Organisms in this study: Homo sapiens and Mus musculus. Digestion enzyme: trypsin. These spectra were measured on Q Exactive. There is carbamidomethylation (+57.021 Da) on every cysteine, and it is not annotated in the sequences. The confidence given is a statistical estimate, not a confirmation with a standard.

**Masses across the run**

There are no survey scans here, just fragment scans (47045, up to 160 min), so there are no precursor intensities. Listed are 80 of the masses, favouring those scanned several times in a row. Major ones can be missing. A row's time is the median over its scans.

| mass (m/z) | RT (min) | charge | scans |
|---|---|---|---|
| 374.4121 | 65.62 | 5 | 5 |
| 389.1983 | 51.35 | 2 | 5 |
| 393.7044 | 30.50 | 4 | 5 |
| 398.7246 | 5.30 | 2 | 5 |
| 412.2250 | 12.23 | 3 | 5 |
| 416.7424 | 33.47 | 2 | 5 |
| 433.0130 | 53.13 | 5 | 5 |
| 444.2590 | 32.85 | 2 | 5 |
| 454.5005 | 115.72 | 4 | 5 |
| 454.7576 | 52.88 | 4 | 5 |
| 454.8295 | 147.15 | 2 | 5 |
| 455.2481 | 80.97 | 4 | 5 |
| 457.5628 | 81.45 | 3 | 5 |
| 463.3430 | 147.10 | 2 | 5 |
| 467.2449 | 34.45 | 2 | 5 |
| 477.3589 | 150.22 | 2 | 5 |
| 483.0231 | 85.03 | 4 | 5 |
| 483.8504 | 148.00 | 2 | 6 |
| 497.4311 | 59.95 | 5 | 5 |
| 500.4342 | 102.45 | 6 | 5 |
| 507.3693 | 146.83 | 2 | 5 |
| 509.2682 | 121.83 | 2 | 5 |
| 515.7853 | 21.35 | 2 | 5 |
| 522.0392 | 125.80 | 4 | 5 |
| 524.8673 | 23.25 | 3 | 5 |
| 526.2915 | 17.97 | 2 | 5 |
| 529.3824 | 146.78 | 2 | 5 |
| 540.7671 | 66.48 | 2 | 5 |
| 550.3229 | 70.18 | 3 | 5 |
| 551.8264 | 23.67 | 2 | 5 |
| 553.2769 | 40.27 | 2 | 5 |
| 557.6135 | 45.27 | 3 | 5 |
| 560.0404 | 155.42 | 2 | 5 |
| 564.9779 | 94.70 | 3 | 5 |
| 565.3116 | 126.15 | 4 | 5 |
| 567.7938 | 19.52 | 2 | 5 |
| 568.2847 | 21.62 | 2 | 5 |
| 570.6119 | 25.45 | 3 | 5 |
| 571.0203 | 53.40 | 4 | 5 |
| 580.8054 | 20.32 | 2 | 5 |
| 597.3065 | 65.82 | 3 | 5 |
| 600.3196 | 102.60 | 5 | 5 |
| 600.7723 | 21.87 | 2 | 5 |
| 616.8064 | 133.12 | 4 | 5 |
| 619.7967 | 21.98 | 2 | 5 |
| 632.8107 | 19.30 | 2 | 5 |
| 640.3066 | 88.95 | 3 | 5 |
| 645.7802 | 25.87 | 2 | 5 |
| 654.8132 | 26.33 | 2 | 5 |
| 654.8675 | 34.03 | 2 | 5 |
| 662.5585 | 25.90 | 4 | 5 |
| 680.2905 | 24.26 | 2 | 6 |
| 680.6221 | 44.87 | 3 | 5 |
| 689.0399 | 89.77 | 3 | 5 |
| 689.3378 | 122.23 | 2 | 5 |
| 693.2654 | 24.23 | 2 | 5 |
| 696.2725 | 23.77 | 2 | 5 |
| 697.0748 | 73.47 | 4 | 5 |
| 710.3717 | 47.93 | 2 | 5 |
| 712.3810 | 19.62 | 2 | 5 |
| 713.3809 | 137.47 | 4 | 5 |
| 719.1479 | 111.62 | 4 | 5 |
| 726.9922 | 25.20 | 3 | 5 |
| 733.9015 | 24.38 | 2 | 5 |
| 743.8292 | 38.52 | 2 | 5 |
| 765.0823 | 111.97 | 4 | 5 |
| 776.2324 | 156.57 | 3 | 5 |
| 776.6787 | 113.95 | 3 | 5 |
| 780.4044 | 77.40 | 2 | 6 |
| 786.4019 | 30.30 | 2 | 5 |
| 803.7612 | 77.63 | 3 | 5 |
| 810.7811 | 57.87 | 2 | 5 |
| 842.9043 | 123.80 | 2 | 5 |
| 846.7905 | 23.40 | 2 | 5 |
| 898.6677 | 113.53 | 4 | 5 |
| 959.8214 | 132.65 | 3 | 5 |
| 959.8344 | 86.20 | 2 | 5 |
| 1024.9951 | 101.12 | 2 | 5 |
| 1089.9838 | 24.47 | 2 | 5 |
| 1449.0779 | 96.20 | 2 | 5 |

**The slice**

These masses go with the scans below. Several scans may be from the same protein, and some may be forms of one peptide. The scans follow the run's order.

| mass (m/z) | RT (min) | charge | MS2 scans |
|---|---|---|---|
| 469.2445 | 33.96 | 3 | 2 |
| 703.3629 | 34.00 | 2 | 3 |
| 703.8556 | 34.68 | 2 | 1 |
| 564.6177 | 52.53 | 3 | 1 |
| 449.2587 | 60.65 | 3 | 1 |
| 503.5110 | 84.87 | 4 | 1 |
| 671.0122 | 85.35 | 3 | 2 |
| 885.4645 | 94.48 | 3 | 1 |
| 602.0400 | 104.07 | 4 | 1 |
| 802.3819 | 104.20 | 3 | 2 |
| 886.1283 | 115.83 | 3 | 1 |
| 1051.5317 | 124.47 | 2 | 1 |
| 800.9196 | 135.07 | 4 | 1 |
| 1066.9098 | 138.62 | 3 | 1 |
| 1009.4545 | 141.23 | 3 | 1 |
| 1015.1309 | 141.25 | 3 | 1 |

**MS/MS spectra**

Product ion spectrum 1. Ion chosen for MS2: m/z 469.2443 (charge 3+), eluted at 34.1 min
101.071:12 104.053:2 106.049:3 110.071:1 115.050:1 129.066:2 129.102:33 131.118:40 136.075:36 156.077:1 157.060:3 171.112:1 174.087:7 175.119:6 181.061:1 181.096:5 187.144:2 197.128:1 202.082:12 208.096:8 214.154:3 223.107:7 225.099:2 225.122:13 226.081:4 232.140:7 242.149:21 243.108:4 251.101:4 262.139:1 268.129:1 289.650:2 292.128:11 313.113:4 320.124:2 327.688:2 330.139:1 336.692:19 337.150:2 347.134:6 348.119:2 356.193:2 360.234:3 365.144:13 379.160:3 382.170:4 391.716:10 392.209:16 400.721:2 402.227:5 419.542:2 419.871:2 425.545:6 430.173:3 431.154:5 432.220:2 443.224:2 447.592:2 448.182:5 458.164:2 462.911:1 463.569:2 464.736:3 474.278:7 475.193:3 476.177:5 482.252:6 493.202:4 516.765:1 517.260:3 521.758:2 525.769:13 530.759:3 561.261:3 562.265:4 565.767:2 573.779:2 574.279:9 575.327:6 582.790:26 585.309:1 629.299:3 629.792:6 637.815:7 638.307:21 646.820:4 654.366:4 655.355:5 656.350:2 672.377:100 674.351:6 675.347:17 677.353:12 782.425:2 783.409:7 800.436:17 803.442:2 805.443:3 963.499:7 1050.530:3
Potential peptides:
1. LQNSYQPTNKGR	99%
Protein: Probable ATP-dependent RNA helicase DDX46 (DDX46, Q7L014)
Fragment matches: 101.071: immonium Q | 136.075: immonium Y | 174.087: internal NS-CO | 175.119: y(1) | 202.082: internal NS | 214.154: a(2) | 223.107: internal SY-CO | 225.122: b(2)-NH3 | 232.140: y(2) | 242.149: b(2) | 243.108: internal QN | 251.101: internal SY | 292.128: internal YQ | 327.688: y(6)-H2O++ | 330.139: internal QNS | 336.692: y(6)++ | 347.134: internal NSY-H2O | 356.193: b(3) | 360.234: y(3) | 365.144: internal NSY | 379.160: internal SYQ | 391.716: y(7)-H2O++ | 392.209: y(7)-NH3++ | 400.721: y(7)++ | 443.224: b(4) | 463.569: precursor-NH3+++ | 474.278: y(4) | 482.252: y(8)++ | 493.202: internal QNSY | 516.765: y(9)-H2O++ | 517.260: y(9)-NH3++ | 525.769: y(9)++ | 573.779: y(10)-H2O++ | 574.279: y(10)-NH3++ | 575.327: y(5) | 582.790: y(10)++ | 637.815: y(11)-H2O++ | 638.307: y(11)-NH3++ | 646.820: y(11)++ | 654.366: y(6)-H2O | 655.355: y(6)-NH3 | 672.377: y(6) | 782.425: y(7)-H2O | 783.409: y(7)-NH3 | 800.436: y(7) | 963.499: y(8) | 1050.530: y(9)

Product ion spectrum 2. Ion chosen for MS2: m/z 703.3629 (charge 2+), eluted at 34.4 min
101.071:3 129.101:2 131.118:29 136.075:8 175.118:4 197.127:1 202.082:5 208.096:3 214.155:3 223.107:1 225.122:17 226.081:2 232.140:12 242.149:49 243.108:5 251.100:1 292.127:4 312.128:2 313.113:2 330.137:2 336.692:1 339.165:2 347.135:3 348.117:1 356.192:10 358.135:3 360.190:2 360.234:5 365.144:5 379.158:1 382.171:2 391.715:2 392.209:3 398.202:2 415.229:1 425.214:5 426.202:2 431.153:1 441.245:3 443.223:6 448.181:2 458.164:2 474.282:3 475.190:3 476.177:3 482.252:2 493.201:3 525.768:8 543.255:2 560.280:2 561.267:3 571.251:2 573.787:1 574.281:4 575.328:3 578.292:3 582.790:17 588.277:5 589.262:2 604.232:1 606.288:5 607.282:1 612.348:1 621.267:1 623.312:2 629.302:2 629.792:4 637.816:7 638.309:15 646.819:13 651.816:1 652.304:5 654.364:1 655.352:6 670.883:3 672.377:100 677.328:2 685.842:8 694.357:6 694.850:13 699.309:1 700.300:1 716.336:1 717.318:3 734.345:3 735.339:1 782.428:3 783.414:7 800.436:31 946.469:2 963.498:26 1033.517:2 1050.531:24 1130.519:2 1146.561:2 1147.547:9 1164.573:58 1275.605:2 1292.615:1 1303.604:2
The same neutral mass as scan 1, in a different charge state and at about the same time. Recurring here: scan 1's y(6)++, y(7), y(8), y(8)++, y(9), y(9)++, y(10)++ and y(11)++.
Potential peptides:
1. LQNSYQPTNKGR	99%
Protein: Probable ATP-dependent RNA helicase DDX46 (DDX46, Q7L014)
Fragment matches: 101.071: immonium Q | 136.075: immonium Y | 175.118: y(1) | 202.082: internal NS | 214.155: a(2) | 223.107: internal SY-CO | 225.122: b(2)-NH3 | 232.140: y(2) | 242.149: b(2) | 243.108: internal QN | 251.100: internal SY | 292.127: internal YQ | 312.128: internal QNS-H2O | 330.137: internal QNS | 336.692: y(6)++ | 339.165: b(3)-NH3 | 347.135: internal NSY-H2O | 356.192: b(3) | 360.234: y(3) | 365.144: internal NSY | 379.158: internal SYQ | 391.715: y(7)-H2O++ | 392.209: y(7)-NH3++ | 415.229: a(4) | 425.214: b(4)-H2O | 426.202: b(4)-NH3 | 441.245: internal PTNK | 443.223: b(4) | 474.282: y(4) | 482.252: y(8)++ | 493.201: internal QNSY | 525.768: y(9)++ | 573.787: y(10)-H2O++ | 574.281: y(10)-NH3++ | 575.328: y(5) | 578.292: a(5) | 582.790: y(10)++ | 588.277: b(5)-H2O | 589.262: b(5)-NH3 | 606.288: b(5) | 637.816: y(11)-H2O++ | 638.309: y(11)-NH3++ | 646.819: y(11)++ | 654.364: y(6)-H2O | 655.352: y(6)-NH3 | 672.377: y(6) | 694.357: precursor-H2O++ | 694.850: precursor-NH3++ | 716.336: b(6)-H2O | 717.318: b(6)-NH3 | 734.345: b(6) | 782.428: y(7)-H2O | 783.414: y(7)-NH3 | 800.436: y(7) | 946.469: y(8)-NH3 | 963.498: y(8) | 1050.531: y(9) | 1146.561: y(10)-H2O | 1147.547: y(10)-NH3 | 1164.573: y(10) | 1275.605: y(11)-NH3

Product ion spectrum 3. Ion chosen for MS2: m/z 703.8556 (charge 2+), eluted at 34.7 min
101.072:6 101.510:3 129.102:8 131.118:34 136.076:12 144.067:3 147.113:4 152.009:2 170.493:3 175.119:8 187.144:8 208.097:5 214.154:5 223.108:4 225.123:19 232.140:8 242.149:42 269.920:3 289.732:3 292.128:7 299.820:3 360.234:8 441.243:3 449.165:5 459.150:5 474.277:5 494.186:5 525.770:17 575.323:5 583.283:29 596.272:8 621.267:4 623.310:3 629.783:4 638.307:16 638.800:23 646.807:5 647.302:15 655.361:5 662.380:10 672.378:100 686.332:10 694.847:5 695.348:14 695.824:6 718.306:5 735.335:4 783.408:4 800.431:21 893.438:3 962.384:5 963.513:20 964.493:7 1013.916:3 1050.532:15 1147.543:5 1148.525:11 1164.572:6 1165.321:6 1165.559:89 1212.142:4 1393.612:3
Relative to scan 2, this peptide measures about 0.99 Da heavier. The peaks in common include that scan's y(3), y(4), y(5), y(6), y(7), y(8), y(9) and y(9)++. Shifted by that mass, divided by the ion's charge: that scan's b(6) to 735.335, y(10) to 1165.559, y(10)++ to 583.283, y(11)++ to 647.302.
Potential peptides:
1. LQN[+0.9840]SYQPTNKGR	99%
Protein: Probable ATP-dependent RNA helicase DDX46 (DDX46, Q7L014)
Fragment matches: 101.072: immonium Q | 136.076: immonium Y | 175.119: y(1) | 214.154: a(2) | 225.123: b(2)-NH3 | 232.140: y(2) | 242.149: b(2) | 292.128: internal YQ | 360.234: y(3) | 441.243: internal PTNK | 474.277: y(4) | 494.186: internal QN[+0.9840]SY | 525.770: y(9)++ | 575.323: y(5) | 583.283: y(10)++ | 638.307: y(11)-H2O++ | 638.800: y(11)-NH3++ | 647.302: y(11)++ | 672.378: y(6) | 694.847: precursor-H2O++ | 695.348: precursor-NH3++ | 718.306: b(6)-NH3 | 735.335: b(6) | 783.408: y(7)-NH3 | 800.431: y(7) | 963.513: y(8) | 1050.532: y(9) | 1147.543: y(10)-H2O | 1148.525: y(10)-NH3 | 1165.559: y(10)

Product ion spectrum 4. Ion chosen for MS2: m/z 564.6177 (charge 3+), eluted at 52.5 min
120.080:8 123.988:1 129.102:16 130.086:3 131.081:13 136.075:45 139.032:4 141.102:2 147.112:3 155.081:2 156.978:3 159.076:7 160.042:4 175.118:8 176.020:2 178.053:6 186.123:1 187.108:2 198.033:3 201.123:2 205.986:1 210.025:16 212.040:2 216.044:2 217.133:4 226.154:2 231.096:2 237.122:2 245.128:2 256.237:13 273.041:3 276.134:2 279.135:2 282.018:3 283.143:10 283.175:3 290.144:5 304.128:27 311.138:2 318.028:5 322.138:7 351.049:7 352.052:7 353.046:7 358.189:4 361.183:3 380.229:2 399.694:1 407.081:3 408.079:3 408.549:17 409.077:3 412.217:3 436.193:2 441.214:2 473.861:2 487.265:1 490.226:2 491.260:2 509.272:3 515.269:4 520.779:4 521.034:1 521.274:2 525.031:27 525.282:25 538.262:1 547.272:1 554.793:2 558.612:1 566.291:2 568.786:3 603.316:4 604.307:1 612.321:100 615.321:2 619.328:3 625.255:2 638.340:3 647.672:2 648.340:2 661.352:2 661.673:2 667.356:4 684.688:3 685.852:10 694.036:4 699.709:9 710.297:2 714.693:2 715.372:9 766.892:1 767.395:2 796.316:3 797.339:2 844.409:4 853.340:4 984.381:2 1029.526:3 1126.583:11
Potential peptides:
1. GTYFPPGKEPKEGER	99%
Protein: Probable ATP-dependent RNA helicase DDX46 (DDX46, Q7L014)
Fragment matches: 120.080: immonium F | 131.081: a(2) | 136.075: immonium Y | 155.081: internal PG | 159.076: b(2) | 175.118: y(1) | 186.123: internal GK | 217.133: internal FP-CO | 226.154: internal PK | 245.128: internal FP | 283.143: internal YF-CO | 283.175: internal PGK | 304.128: b(3)-H2O | 311.138: internal YF | 322.138: b(3) | 358.189: y(6)++ | 361.183: y(3) | 380.229: internal PPGK | 412.217: internal PGKE | 490.226: y(4) | 509.272: internal PPGKE | 515.269: y(9)++ | 554.793: y(10)-H2O++ | 558.612: precursor-H2O+++ | 603.316: y(11)-H2O++ | 612.321: y(11)++ | 685.852: y(12)++ | 715.372: y(6) | 767.395: y(13)++ | 844.409: y(7) | 1029.526: y(9) | 1126.583: y(10)

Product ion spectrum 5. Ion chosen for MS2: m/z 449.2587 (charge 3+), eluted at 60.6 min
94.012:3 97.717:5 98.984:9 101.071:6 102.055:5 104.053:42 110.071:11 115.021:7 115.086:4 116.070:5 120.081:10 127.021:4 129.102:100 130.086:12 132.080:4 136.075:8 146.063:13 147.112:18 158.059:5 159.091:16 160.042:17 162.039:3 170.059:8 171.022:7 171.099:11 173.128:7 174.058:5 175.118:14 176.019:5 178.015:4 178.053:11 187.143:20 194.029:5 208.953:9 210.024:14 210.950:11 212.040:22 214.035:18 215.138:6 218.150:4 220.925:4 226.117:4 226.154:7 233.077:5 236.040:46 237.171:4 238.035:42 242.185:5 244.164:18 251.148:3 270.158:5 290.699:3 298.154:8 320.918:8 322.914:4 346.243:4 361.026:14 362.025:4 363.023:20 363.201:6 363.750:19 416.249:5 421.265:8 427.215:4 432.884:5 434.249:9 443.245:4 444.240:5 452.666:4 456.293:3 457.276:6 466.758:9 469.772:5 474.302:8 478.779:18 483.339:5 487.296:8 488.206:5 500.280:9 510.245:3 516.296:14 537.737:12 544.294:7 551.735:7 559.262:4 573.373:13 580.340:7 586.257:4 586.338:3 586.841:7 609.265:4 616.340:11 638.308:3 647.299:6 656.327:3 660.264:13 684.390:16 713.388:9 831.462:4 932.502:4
Potential peptides:
1. WKVTSKEALQR	90%
Protein: Probable ATP-dependent RNA helicase DDX46 (DDX46, Q7L014)
Fragment matches: 101.071: immonium Q | 102.055: immonium E | 159.091: immonium W | 175.118: y(1) | 298.154: b(2)-NH3 | 443.245: precursor-H2O+++ | 466.758: y(8)++ | 487.296: y(4) | 516.296: y(9)++ | 580.340: y(10)++ | 616.340: y(5) | 713.388: b(6)-NH3 | 831.462: y(7) | 932.502: y(8)

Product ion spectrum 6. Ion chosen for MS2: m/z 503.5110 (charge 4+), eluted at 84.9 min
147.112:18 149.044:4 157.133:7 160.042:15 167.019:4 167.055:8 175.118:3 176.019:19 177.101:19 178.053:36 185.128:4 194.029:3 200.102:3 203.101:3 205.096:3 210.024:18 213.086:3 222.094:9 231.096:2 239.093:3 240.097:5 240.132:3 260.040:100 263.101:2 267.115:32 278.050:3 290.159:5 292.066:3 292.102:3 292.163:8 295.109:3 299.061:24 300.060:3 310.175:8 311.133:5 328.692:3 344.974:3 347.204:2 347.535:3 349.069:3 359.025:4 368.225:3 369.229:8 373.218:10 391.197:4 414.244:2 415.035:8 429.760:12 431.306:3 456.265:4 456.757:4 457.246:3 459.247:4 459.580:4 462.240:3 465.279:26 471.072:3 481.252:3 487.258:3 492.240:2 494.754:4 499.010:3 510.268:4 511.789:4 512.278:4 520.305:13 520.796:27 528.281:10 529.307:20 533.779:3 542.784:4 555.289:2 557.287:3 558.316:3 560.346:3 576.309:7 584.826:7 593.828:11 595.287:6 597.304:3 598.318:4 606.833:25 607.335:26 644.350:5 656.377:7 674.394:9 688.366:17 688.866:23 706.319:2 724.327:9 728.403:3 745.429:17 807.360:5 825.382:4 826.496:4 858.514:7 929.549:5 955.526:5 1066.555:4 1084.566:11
Potential peptides:
1. GFKFDETEQALANERKK	99%
Protein: Probable ATP-dependent RNA helicase DDX46 (DDX46, Q7L014)
Fragment matches: 147.112: y(1) | 177.101: a(2) | 205.096: b(2) | 328.692: y(5)-H2O++ | 373.218: y(6)++ | 391.197: internal KFD | 414.244: internal ERK | 429.760: y(7)++ | 431.306: y(3) | 465.279: y(8)++ | 499.010: precursor-H2O++++ | 520.305: y(9)-H2O++ | 520.796: y(9)-NH3++ | 529.307: y(9)++ | 560.346: y(4) | 584.826: y(10)-H2O++ | 593.828: y(10)++ | 595.287: b(5) | 644.350: y(11)++ | 656.377: y(5)-H2O | 674.394: y(5) | 706.319: b(6)-H2O | 724.327: b(6) | 728.403: y(6)-NH3 | 745.429: y(6) | 807.360: b(7)-H2O | 825.382: b(7) | 858.514: y(7) | 929.549: y(8)
Probably co-isolated: MYKEEGLKAFYK (3+, m/z 502.93): 295.109: b(2) | 310.175: y(2) | 457.246: y(3) | 528.281: y(4) | 955.526: y(8) | 1084.566: y(9)

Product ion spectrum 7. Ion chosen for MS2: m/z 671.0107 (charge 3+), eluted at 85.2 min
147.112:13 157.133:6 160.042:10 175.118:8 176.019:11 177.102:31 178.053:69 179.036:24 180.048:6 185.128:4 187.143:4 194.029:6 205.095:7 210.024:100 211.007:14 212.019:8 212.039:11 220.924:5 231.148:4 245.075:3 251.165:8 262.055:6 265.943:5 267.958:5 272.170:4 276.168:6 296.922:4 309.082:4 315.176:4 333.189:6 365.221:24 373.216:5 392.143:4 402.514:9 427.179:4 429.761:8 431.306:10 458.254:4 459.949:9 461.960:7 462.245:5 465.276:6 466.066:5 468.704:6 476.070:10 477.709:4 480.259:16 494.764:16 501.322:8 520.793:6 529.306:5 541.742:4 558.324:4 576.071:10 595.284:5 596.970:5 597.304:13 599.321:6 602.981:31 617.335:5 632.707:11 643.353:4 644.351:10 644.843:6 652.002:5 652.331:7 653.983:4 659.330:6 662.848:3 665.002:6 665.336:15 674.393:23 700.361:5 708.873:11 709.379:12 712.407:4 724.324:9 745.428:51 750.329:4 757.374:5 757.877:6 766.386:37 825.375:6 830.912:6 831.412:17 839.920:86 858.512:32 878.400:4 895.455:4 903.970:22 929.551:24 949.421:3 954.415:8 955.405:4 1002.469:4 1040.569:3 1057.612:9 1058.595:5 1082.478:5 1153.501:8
The same neutral mass as scan 6, in a different charge state and at about the same time. The peaks in common include that scan's y(6), y(6)++, y(7), y(7)++, y(8), y(8)++, y(9)++ and y(11)++.
Potential peptides:
1. GFKFDETEQALANERKK	99%
Protein: Probable ATP-dependent RNA helicase DDX46 (DDX46, Q7L014)
Fragment matches: 147.112: y(1) | 157.133: internal AL-CO | 177.102: a(2) | 185.128: internal AL | 205.095: b(2) | 245.075: internal DE | 272.170: y(4)-NH3++ | 276.168: internal FK | 315.176: b(3)-H2O | 333.189: b(3) | 373.216: y(6)++ | 392.143: internal FDE | 429.761: y(7)++ | 431.306: y(3) | 462.245: b(4)-H2O | 465.276: y(8)++ | 468.704: b(8)-H2O++ | 477.709: b(8)++ | 480.259: b(4) | 520.793: y(9)-NH3++ | 529.306: y(9)++ | 541.742: b(9)++ | 595.284: b(5) | 602.981: y(15)+++ | 644.351: y(11)++ | 652.002: y(16)+++ | 652.331: y(16)+++ M+1 | 665.002: precursor-H2O+++ | 665.336: precursor-NH3+++ | 674.393: y(5) | 700.361: y(12)-NH3++ | 708.873: y(12)++ | 709.379: y(12)++ M+1 | 724.324: b(6) | 745.428: y(6) | 757.374: y(13)-H2O++ | 757.877: y(13)-NH3++ | 766.386: y(13)++ | 825.375: b(7) | 830.912: y(14)-H2O++ | 831.412: y(14)-NH3++ | 839.920: y(14)++ | 858.512: y(7) | 895.455: y(15)-NH3++ | 903.970: y(15)++ | 929.551: y(8) | 954.415: b(8) | 1040.569: y(9)-NH3 | 1057.612: y(9) | 1082.478: b(9) | 1153.501: b(10)

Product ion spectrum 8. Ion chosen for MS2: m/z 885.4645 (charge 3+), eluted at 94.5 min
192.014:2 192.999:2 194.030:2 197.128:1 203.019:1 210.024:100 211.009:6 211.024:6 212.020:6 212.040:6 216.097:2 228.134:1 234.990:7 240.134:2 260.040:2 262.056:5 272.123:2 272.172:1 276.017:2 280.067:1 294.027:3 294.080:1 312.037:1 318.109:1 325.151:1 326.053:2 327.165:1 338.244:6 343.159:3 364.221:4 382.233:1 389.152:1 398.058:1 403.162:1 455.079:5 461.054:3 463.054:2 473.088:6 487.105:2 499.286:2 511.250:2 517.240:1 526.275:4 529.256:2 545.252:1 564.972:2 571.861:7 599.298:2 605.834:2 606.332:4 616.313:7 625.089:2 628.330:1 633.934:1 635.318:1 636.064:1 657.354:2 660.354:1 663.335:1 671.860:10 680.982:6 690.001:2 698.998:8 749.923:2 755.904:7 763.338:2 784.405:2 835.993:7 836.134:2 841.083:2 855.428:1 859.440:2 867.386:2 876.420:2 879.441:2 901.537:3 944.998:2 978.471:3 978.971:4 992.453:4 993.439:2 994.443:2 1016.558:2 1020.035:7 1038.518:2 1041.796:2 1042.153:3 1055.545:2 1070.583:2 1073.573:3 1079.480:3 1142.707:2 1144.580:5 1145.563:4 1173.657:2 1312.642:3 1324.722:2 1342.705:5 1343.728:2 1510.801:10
Potential peptides:
1. VKDMAAPGTSSVPAPTAGN[+0.9840]AEKLEIAK	75%
2. something else	25%
Protein: Probable ATP-dependent RNA helicase DDX46 (DDX46, Q7L014), if the peptide is right
Fragment matches: 599.298: b(6)-NH3 | 616.313: b(6) | 663.335: y(13)-NH3++ | 671.860: y(13)++ | 755.904: y(15)++ | 879.441: precursor-H2O+++ | 901.537: y(8) | 1016.558: y(9) | 1020.035: y(21)++ | 1055.545: y(22)++ | 1073.573: y(10) | 1144.580: b(12) | 1312.642: b(14) | 1324.722: y(13)-H2O | 1342.705: y(13) | 1510.801: y(15)

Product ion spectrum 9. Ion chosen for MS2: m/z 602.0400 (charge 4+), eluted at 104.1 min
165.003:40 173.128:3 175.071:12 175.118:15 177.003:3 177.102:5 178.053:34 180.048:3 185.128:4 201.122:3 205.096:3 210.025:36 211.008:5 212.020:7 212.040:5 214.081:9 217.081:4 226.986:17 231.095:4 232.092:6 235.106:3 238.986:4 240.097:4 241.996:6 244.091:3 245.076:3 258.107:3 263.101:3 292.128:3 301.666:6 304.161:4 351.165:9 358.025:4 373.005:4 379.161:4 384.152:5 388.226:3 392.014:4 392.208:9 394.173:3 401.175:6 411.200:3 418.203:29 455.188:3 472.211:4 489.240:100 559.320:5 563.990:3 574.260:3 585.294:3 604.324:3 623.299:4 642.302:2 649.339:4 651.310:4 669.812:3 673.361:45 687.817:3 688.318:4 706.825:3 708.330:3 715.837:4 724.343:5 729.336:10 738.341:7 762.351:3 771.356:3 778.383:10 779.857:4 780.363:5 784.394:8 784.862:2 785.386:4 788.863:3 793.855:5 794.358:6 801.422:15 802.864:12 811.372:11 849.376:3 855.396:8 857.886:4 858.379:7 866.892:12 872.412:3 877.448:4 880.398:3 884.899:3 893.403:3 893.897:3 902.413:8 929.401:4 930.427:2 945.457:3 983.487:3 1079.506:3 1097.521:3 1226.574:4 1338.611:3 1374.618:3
Potential peptides:
1. SSGFSGKGFKFDETEQALANER	99%
Protein: Probable ATP-dependent RNA helicase DDX46 (DDX46, Q7L014)
Fragment matches: 175.071: b(2) | 175.118: y(1) | 177.102: internal GF-CO | 185.128: internal AL | 205.096: internal GF | 214.081: b(3)-H2O | 217.081: internal DE-CO | 231.095: internal ET | 232.092: b(3) | 235.106: internal FS | 240.097: internal EQ-H2O | 244.091: internal NE | 245.076: internal DE | 258.107: internal EQ | 263.101: internal FD | 292.128: internal SGF | 301.666: y(5)++ | 304.161: y(2) | 351.165: a(4) | 379.161: b(4) | 392.208: y(7)-H2O++ | 401.175: y(3)-NH3 | 418.203: y(3) | 472.211: y(4)-NH3 | 489.240: y(4) | 585.294: y(5)-NH3 | 623.299: b(12)++ | 651.310: b(7) | 673.361: y(6) | 687.817: b(13)++ | 688.318: b(13)++ M+1 | 708.330: b(8) | 729.336: b(14)-H2O++ | 738.341: b(14)++ | 784.394: y(7)-NH3 | 793.855: b(15)-H2O++ | 794.358: b(15)-NH3++ | 801.422: y(7) | 802.864: b(15)++ | 855.396: b(9) | 857.886: b(16)-H2O++ | 858.379: b(16)-NH3++ | 866.892: b(16)++ | 893.403: b(17)-H2O++ | 893.897: b(17)-NH3++ | 902.413: b(17)++ | 983.487: b(10) | 1374.618: b(13)

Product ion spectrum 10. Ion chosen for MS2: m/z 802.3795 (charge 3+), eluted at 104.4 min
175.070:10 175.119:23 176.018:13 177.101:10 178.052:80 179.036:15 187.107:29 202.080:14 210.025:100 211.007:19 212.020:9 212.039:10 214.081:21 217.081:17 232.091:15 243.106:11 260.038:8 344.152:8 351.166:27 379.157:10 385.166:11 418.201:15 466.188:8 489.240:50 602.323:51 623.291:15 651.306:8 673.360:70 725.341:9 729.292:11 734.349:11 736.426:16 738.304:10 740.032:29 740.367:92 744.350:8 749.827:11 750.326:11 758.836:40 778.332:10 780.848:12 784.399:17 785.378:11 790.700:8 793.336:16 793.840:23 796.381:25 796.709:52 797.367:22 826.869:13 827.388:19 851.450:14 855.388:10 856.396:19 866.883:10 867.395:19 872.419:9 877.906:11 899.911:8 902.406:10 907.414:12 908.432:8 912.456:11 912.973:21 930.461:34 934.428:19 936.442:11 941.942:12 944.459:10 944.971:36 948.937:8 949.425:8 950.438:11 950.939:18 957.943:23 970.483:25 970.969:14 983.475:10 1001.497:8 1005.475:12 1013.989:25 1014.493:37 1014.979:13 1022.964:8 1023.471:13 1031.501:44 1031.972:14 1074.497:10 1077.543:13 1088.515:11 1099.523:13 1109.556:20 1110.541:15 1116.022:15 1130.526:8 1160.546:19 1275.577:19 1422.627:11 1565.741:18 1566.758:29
The same neutral mass as scan 9, in a different charge state and at about the same time. Recurring here: scan 9's b(10), b(12)++, b(16)++, b(17)++, y(1), y(3), y(4) and y(6).
Potential peptides:
1. SSGFSGKGFKFDETEQALANER	90%
Protein: Probable ATP-dependent RNA helicase DDX46 (DDX46, Q7L014)
Fragment matches: 175.070: b(2) | 175.119: y(1) | 214.081: b(3)-H2O | 232.091: b(3) | 351.166: a(4) | 379.157: b(4) | 418.201: y(3) | 466.188: b(5) | 489.240: y(4) | 602.323: y(5) | 623.291: b(12)++ | 651.306: b(7) | 673.360: y(6) | 784.399: y(7)-NH3 | 793.840: b(15)-H2O++ | 796.381: precursor-H2O+++ | 796.709: precursor-NH3+++ | 855.388: b(9) | 866.883: b(16)++ | 877.906: y(15)++ | 902.406: b(17)++ | 912.456: y(8)-H2O | 930.461: y(8) | 950.438: b(18)-NH3++ | 950.939: b(18)-NH3++ M+1 | 970.483: y(17)++ | 983.475: b(10) | 1005.475: y(18)-NH3++ | 1013.989: y(18)++ | 1014.493: y(9)-NH3 | 1031.501: y(9) | 1116.022: b(21)++ | 1160.546: y(10) | 1275.577: y(11) | 1422.627: y(12)

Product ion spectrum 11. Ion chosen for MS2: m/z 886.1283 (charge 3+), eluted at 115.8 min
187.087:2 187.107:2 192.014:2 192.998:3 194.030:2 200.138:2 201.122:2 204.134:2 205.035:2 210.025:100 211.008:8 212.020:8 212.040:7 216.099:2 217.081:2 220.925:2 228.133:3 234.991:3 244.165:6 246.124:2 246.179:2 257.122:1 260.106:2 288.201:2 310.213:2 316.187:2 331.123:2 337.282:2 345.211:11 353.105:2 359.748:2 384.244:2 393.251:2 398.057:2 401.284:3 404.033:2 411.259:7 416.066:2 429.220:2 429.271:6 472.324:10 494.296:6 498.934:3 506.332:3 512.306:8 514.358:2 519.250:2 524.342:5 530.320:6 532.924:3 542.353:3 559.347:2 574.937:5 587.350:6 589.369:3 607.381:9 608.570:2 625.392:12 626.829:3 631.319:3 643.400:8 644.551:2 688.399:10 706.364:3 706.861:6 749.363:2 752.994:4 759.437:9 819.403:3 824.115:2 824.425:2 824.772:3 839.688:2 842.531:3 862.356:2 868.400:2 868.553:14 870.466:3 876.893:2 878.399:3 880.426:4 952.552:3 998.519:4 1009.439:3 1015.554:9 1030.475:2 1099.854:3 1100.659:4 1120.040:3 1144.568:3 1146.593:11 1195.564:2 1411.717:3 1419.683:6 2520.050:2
Potential peptides:
1. INAQKNLGIESQDVMQQATN[+0.9840]AILR	90%
Protein: Probable ATP-dependent RNA helicase DDX46 (DDX46, Q7L014)
Fragment matches: 200.138: a(2) | 228.133: b(2) | 288.201: y(2) | 401.284: y(3) | 472.324: y(4) | 587.350: y(5) | 688.399: y(6) | 706.364: b(13)++ | 759.437: y(7) | 870.466: y(8)-NH3 | 952.552: b(9) | 998.519: y(9)-NH3 | 1015.554: y(9) | 1120.040: b(21)-NH3++ | 1146.593: y(10) | 1411.717: b(13)

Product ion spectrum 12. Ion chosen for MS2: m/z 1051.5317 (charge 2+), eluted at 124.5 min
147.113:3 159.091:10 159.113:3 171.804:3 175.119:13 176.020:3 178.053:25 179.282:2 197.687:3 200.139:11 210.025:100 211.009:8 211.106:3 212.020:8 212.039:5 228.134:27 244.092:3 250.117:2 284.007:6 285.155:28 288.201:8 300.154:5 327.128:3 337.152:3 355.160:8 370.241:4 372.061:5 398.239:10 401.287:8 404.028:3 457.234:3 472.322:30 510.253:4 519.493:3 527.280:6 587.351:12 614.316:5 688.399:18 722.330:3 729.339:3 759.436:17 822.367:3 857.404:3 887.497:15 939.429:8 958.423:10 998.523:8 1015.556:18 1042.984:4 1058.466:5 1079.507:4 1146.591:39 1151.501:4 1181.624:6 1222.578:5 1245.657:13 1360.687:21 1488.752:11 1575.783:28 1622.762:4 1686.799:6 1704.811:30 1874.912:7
Compared with scan 11, this peptide measures about 554.31 Da lighter. Shared peaks include scan 11's y(2), y(3), y(4), y(5), y(6), y(7), y(9) and y(10). Shifted by that mass: that scan's b(9) to 398.239 (b(4) here), b(13) to 857.404 (b(8) here).
Potential peptides:
1. NLGIESQDVMQQATN[+0.9840]AILR	99%
Protein: Probable ATP-dependent RNA helicase DDX46 (DDX46, Q7L014)
Fragment matches: 175.119: y(1) | 200.139: a(2) | 211.106: b(2)-NH3 | 228.134: b(2) | 244.092: internal QD | 285.155: b(3) | 288.201: y(2) | 300.154: internal GIE | 398.239: b(4) | 401.287: y(3) | 472.322: y(4) | 510.253: b(5)-NH3 | 527.280: b(5) | 587.351: y(5) | 614.316: b(6) | 688.399: y(6) | 759.436: y(7) | 857.404: b(8) | 887.497: y(8) | 939.429: b(9)-NH3 | 998.523: y(9)-NH3 | 1015.556: y(9) | 1146.591: y(10) | 1245.657: y(11) | 1360.687: y(12) | 1488.752: y(13) | 1575.783: y(14) | 1686.799: y(15)-H2O | 1704.811: y(15) | 1874.912: y(17)

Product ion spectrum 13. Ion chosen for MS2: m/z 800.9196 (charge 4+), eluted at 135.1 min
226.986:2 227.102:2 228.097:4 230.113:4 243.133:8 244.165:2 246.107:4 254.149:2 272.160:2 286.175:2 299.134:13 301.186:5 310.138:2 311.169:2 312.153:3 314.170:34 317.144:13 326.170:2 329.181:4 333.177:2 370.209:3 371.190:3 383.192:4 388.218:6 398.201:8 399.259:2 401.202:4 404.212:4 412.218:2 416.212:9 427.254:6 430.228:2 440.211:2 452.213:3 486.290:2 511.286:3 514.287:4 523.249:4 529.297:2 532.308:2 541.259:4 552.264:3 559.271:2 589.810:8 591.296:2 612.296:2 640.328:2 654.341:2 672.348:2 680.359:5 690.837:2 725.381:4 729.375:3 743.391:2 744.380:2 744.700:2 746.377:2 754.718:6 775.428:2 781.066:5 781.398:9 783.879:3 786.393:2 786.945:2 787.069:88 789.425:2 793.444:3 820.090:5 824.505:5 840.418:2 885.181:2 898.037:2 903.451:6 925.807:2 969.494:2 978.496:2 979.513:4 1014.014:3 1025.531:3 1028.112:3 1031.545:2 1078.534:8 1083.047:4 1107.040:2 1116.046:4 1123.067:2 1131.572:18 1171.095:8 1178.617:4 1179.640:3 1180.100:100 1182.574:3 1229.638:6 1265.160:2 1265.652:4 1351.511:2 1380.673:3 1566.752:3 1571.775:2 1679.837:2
Potential peptides:
1. ALELSGTAVPPDLEKLWSDFKDQQKAEGK	99%
Protein: Probable ATP-dependent RNA helicase DDX46 (DDX46, Q7L014)
Fragment matches: 228.097: internal SGT-H2O | 230.113: internal GTA | 243.133: internal LE | 246.107: internal SGT | 254.149: internal TAV-H2O | 272.160: internal TAV | 286.175: a(3) | 310.138: internal PPD | 311.169: internal KAE-H2O | 314.170: b(3) | 317.144: internal SGTA | 326.170: internal PDL | 329.181: internal KAE | 333.177: y(3) | 399.259: a(4) | 404.212: y(4) | 427.254: b(4) | 486.290: a(5) | 514.287: b(5) | 532.308: y(5) | 552.264: internal PPDLE | 589.810: y(10)++ | 654.341: b(7)-H2O | 672.348: b(7) | 680.359: internal PPDLEK | 690.837: y(12)++ | 725.381: b(8)-H2O | 743.391: b(8) | 754.718: y(19)+++ | 783.879: y(13)++ | 787.069: y(20)+++ | 820.090: y(21)+++ | 840.418: y(14)++ | 903.451: y(8) | 1025.531: y(17)++ | 1031.545: y(9) | 1083.047: y(18)++ | 1123.067: y(19)-NH3++ | 1131.572: y(19)++ | 1171.095: y(20)-H2O++ | 1178.617: y(10) | 1180.100: y(20)++ | 1229.638: y(21)++ | 1265.160: y(22)++ | 1265.652: y(22)++ M+1 | 1380.673: y(12) | 1566.752: y(13) | 1679.837: y(14)

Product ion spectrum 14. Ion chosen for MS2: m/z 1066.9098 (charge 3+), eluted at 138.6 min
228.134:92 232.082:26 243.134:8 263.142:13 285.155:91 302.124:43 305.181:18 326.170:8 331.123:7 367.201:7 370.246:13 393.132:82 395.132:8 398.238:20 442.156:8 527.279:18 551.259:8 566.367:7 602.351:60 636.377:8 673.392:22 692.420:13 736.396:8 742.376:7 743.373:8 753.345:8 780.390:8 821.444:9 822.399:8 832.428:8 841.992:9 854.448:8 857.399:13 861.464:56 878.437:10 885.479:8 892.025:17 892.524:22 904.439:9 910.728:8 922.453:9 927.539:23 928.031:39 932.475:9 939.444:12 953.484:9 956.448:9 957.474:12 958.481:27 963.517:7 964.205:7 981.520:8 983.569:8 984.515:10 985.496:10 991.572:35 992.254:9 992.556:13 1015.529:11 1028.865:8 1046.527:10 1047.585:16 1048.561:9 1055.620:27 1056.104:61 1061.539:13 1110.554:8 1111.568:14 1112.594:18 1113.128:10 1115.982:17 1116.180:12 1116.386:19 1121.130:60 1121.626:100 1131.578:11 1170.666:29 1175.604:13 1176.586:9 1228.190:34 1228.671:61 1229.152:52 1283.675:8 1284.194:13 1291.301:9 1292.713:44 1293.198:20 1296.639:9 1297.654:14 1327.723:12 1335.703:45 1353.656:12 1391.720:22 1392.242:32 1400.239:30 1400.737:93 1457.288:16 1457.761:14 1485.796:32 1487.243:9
Potential peptides:
1. NLGIESQDVMQQATNAILRGGTILAPTVSAK as its M+2 isotope	98%
Protein: Probable ATP-dependent RNA helicase DDX46 (DDX46, Q7L014)
Fragment matches: 228.134: b(2) | 285.155: b(3) | 305.181: y(3) | 331.123: internal SQD | 370.246: a(4) | 398.238: b(4) | 527.279: b(5) | 602.351: y(6) | 673.392: y(7) | 692.420: y(14)++ | 742.376: b(7) | 743.373: b(7) M+1 | 857.399: b(8) | 892.025: y(18)++ | 892.524: y(18)++ M+1 | 927.539: y(19)++ | 939.444: b(9)-NH3 | 983.569: y(10)-NH3 | 991.572: y(20)++ | 1055.620: y(21)++ | 1061.539: b(20)-H2O++ | 1112.594: y(22)-NH3++ | 1121.130: y(22)++ | 1121.626: y(22)++ M+1 | 1170.666: y(23)++ | 1228.190: y(24)++ | 1283.675: y(25)-NH3++ | 1335.703: y(26)++ | 1391.720: y(27)-NH3++ | 1400.239: y(27)++ | 1400.737: y(27)++ M+1

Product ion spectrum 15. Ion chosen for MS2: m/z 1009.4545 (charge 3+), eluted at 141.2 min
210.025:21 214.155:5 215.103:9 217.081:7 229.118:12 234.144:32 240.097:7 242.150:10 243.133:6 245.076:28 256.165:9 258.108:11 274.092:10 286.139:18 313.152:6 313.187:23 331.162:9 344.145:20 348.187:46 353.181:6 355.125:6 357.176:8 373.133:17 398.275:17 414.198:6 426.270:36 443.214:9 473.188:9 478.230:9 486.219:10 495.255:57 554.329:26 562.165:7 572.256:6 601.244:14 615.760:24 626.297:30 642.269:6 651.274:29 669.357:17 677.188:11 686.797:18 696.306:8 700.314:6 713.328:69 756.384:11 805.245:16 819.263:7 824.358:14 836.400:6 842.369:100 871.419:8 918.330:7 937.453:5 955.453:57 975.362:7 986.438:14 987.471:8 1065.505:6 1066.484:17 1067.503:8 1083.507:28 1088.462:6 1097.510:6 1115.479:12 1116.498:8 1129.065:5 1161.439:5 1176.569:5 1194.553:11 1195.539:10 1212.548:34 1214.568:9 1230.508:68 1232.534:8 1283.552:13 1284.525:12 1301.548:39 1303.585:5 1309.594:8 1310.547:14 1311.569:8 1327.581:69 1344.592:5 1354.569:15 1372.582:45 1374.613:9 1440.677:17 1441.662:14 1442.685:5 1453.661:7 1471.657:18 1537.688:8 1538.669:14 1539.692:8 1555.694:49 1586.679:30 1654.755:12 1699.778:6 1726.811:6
Potential peptides:
1. AALGLQDSDDEDAAVDIDEQIESMFNSK	99%
Protein: Probable ATP-dependent RNA helicase DDX46 (DDX46, Q7L014)
Fragment matches: 214.155: internal LQ-CO | 215.103: internal VD | 217.081: internal ES | 229.118: internal DI | 234.144: y(2) | 240.097: internal EQ-H2O | 242.150: internal LQ | 243.133: internal IE | 245.076: internal DE | 256.165: b(3) | 258.108: internal EQ | 286.139: internal AVD | 313.187: b(4) | 331.162: y(3)-NH3 | 344.145: internal DID | 348.187: y(3) | 355.125: internal DEQ-H2O | 357.176: internal LQD | 373.133: internal DEQ | 398.275: a(5) | 414.198: internal GLQD | 426.270: b(5) | 443.214: internal VDID | 473.188: internal DIDE | 478.230: y(8)++ | 486.219: internal IDEQ | 495.255: y(4) | 554.329: b(6) | 626.297: y(5) | 669.357: b(7) | 696.306: y(6)-NH3 | 713.328: y(6) | 756.384: b(8) | 824.358: y(7)-H2O | 842.369: y(7) | 871.419: b(9) | 955.453: y(8) | 986.438: b(10) | 1065.505: y(9)-H2O | 1066.484: y(9)-NH3 | 1083.507: y(9) | 1115.479: b(11) | 1194.553: y(10)-H2O | 1195.539: y(10)-NH3 | 1212.548: y(10) | 1230.508: b(12) | 1284.525: b(13)-NH3 | 1301.548: b(13) | 1310.547: y(11)-NH3 | 1327.581: y(11) | 1344.592: a(14) | 1354.569: b(14)-H2O | 1372.582: b(14) | 1440.677: y(12) | 1471.657: b(15) | 1537.688: y(13)-H2O | 1538.669: y(13)-NH3 | 1555.694: y(13) | 1586.679: b(16) | 1654.755: y(14)

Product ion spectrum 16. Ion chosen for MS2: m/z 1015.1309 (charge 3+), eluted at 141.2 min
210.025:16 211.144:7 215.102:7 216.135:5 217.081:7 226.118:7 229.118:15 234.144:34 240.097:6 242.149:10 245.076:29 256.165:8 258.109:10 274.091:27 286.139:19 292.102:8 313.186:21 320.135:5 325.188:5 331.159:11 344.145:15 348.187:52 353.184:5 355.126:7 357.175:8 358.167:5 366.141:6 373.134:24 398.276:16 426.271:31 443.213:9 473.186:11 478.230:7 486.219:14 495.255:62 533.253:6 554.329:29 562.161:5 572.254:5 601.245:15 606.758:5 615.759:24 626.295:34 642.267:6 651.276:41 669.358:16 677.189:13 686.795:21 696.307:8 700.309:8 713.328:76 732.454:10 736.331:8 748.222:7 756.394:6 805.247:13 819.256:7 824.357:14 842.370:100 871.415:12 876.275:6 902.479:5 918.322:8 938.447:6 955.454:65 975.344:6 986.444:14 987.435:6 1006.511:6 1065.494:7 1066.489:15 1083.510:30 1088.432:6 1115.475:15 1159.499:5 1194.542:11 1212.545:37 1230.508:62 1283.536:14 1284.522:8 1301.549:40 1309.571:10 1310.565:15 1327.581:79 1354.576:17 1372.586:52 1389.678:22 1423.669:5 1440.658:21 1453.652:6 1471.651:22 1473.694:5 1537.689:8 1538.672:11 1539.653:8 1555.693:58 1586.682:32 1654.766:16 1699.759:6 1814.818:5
Potential peptides:
1. AALGLQDSDDEDAAVDIDEQIESM[+15.9949]FNSK as its M+1 isotope	85%
2. something else	15%
Protein: Probable ATP-dependent RNA helicase DDX46 (DDX46, Q7L014)
Fragment matches: 216.135: y(2)-H2O | 234.144: y(2) | 242.149: internal ALG | 256.165: b(3) | 258.109: internal DAA | 286.139: internal AVD | 313.186: b(4) | 331.159: y(3)-NH3 | 344.145: internal DID | 348.187: y(3) | 355.126: internal DEQ-H2O | 357.175: internal LQD | 373.134: internal DEQ | 398.276: a(5) | 426.271: b(5) | 443.213: internal VDID | 473.186: internal DIDE | 478.230: y(4)-NH3 | 486.219: internal IDEQ | 495.255: y(4) | 554.329: b(6) | 669.358: b(7) | 756.394: b(8) | 871.415: b(9) | 986.444: b(10) | 1115.475: b(11) | 1230.508: b(12) | 1283.536: b(13)-H2O | 1284.522: b(13)-NH3 | 1301.549: b(13) | 1354.576: b(14)-H2O | 1372.586: b(14) | 1453.652: b(15)-H2O | 1471.651: b(15) | 1586.682: b(16) | 1699.759: b(17)

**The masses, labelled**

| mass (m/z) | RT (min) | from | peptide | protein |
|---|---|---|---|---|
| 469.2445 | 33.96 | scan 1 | LQNSYQPTNKGR | DDX46 |
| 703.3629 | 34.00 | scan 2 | LQNSYQPTNKGR | DDX46 |
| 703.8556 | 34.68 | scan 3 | LQN[+0.9840]SYQPTNKGR | DDX46 |
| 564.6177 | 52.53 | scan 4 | GTYFPPGKEPKEGER | DDX46 |
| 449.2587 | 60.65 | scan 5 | WKVTSKEALQR | DDX46 |
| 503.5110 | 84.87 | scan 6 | GFKFDETEQALANERKK | DDX46 |
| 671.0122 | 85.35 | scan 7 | GFKFDETEQALANERKK | DDX46 |
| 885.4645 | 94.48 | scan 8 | VKDMAAPGTSSVPAPTAGN[+0.9840]AEKLEIAK (uncertain) | DDX46, if the peptide is right |
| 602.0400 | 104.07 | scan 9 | SSGFSGKGFKFDETEQALANER | DDX46 |
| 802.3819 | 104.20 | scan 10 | SSGFSGKGFKFDETEQALANER | DDX46 |
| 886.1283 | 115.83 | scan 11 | INAQKNLGIESQDVMQQATN[+0.9840]AILR | DDX46 |
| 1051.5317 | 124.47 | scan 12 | NLGIESQDVMQQATN[+0.9840]AILR | DDX46 |
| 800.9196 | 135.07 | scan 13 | ALELSGTAVPPDLEKLWSDFKDQQKAEGK | DDX46 |
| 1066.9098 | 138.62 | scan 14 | NLGIESQDVMQQATNAILRGGTILAPTVSAK as its M+2 isotope | DDX46 |
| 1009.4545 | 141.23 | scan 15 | AALGLQDSDDEDAAVDIDEQIESMFNSK | DDX46 |
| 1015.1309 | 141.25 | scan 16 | AALGLQDSDDEDAAVDIDEQIESM[+15.9949]FNSK as its M+1 isotope | DDX46 |

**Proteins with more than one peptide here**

- Scans 1, 2, 3, 4, 5, 6, 7, 9, 10, 11, 12, 13, 14, 15 and 16: 10 peptides of Probable ATP-dependent RNA helicase DDX46 (DDX46, Q7L014). These scans cover residues 737-765, 770-793, 797-824, 859-894, 947-957, 970-984 and 1016-1027 of its 1031 residues. Scan 8 may belong here too.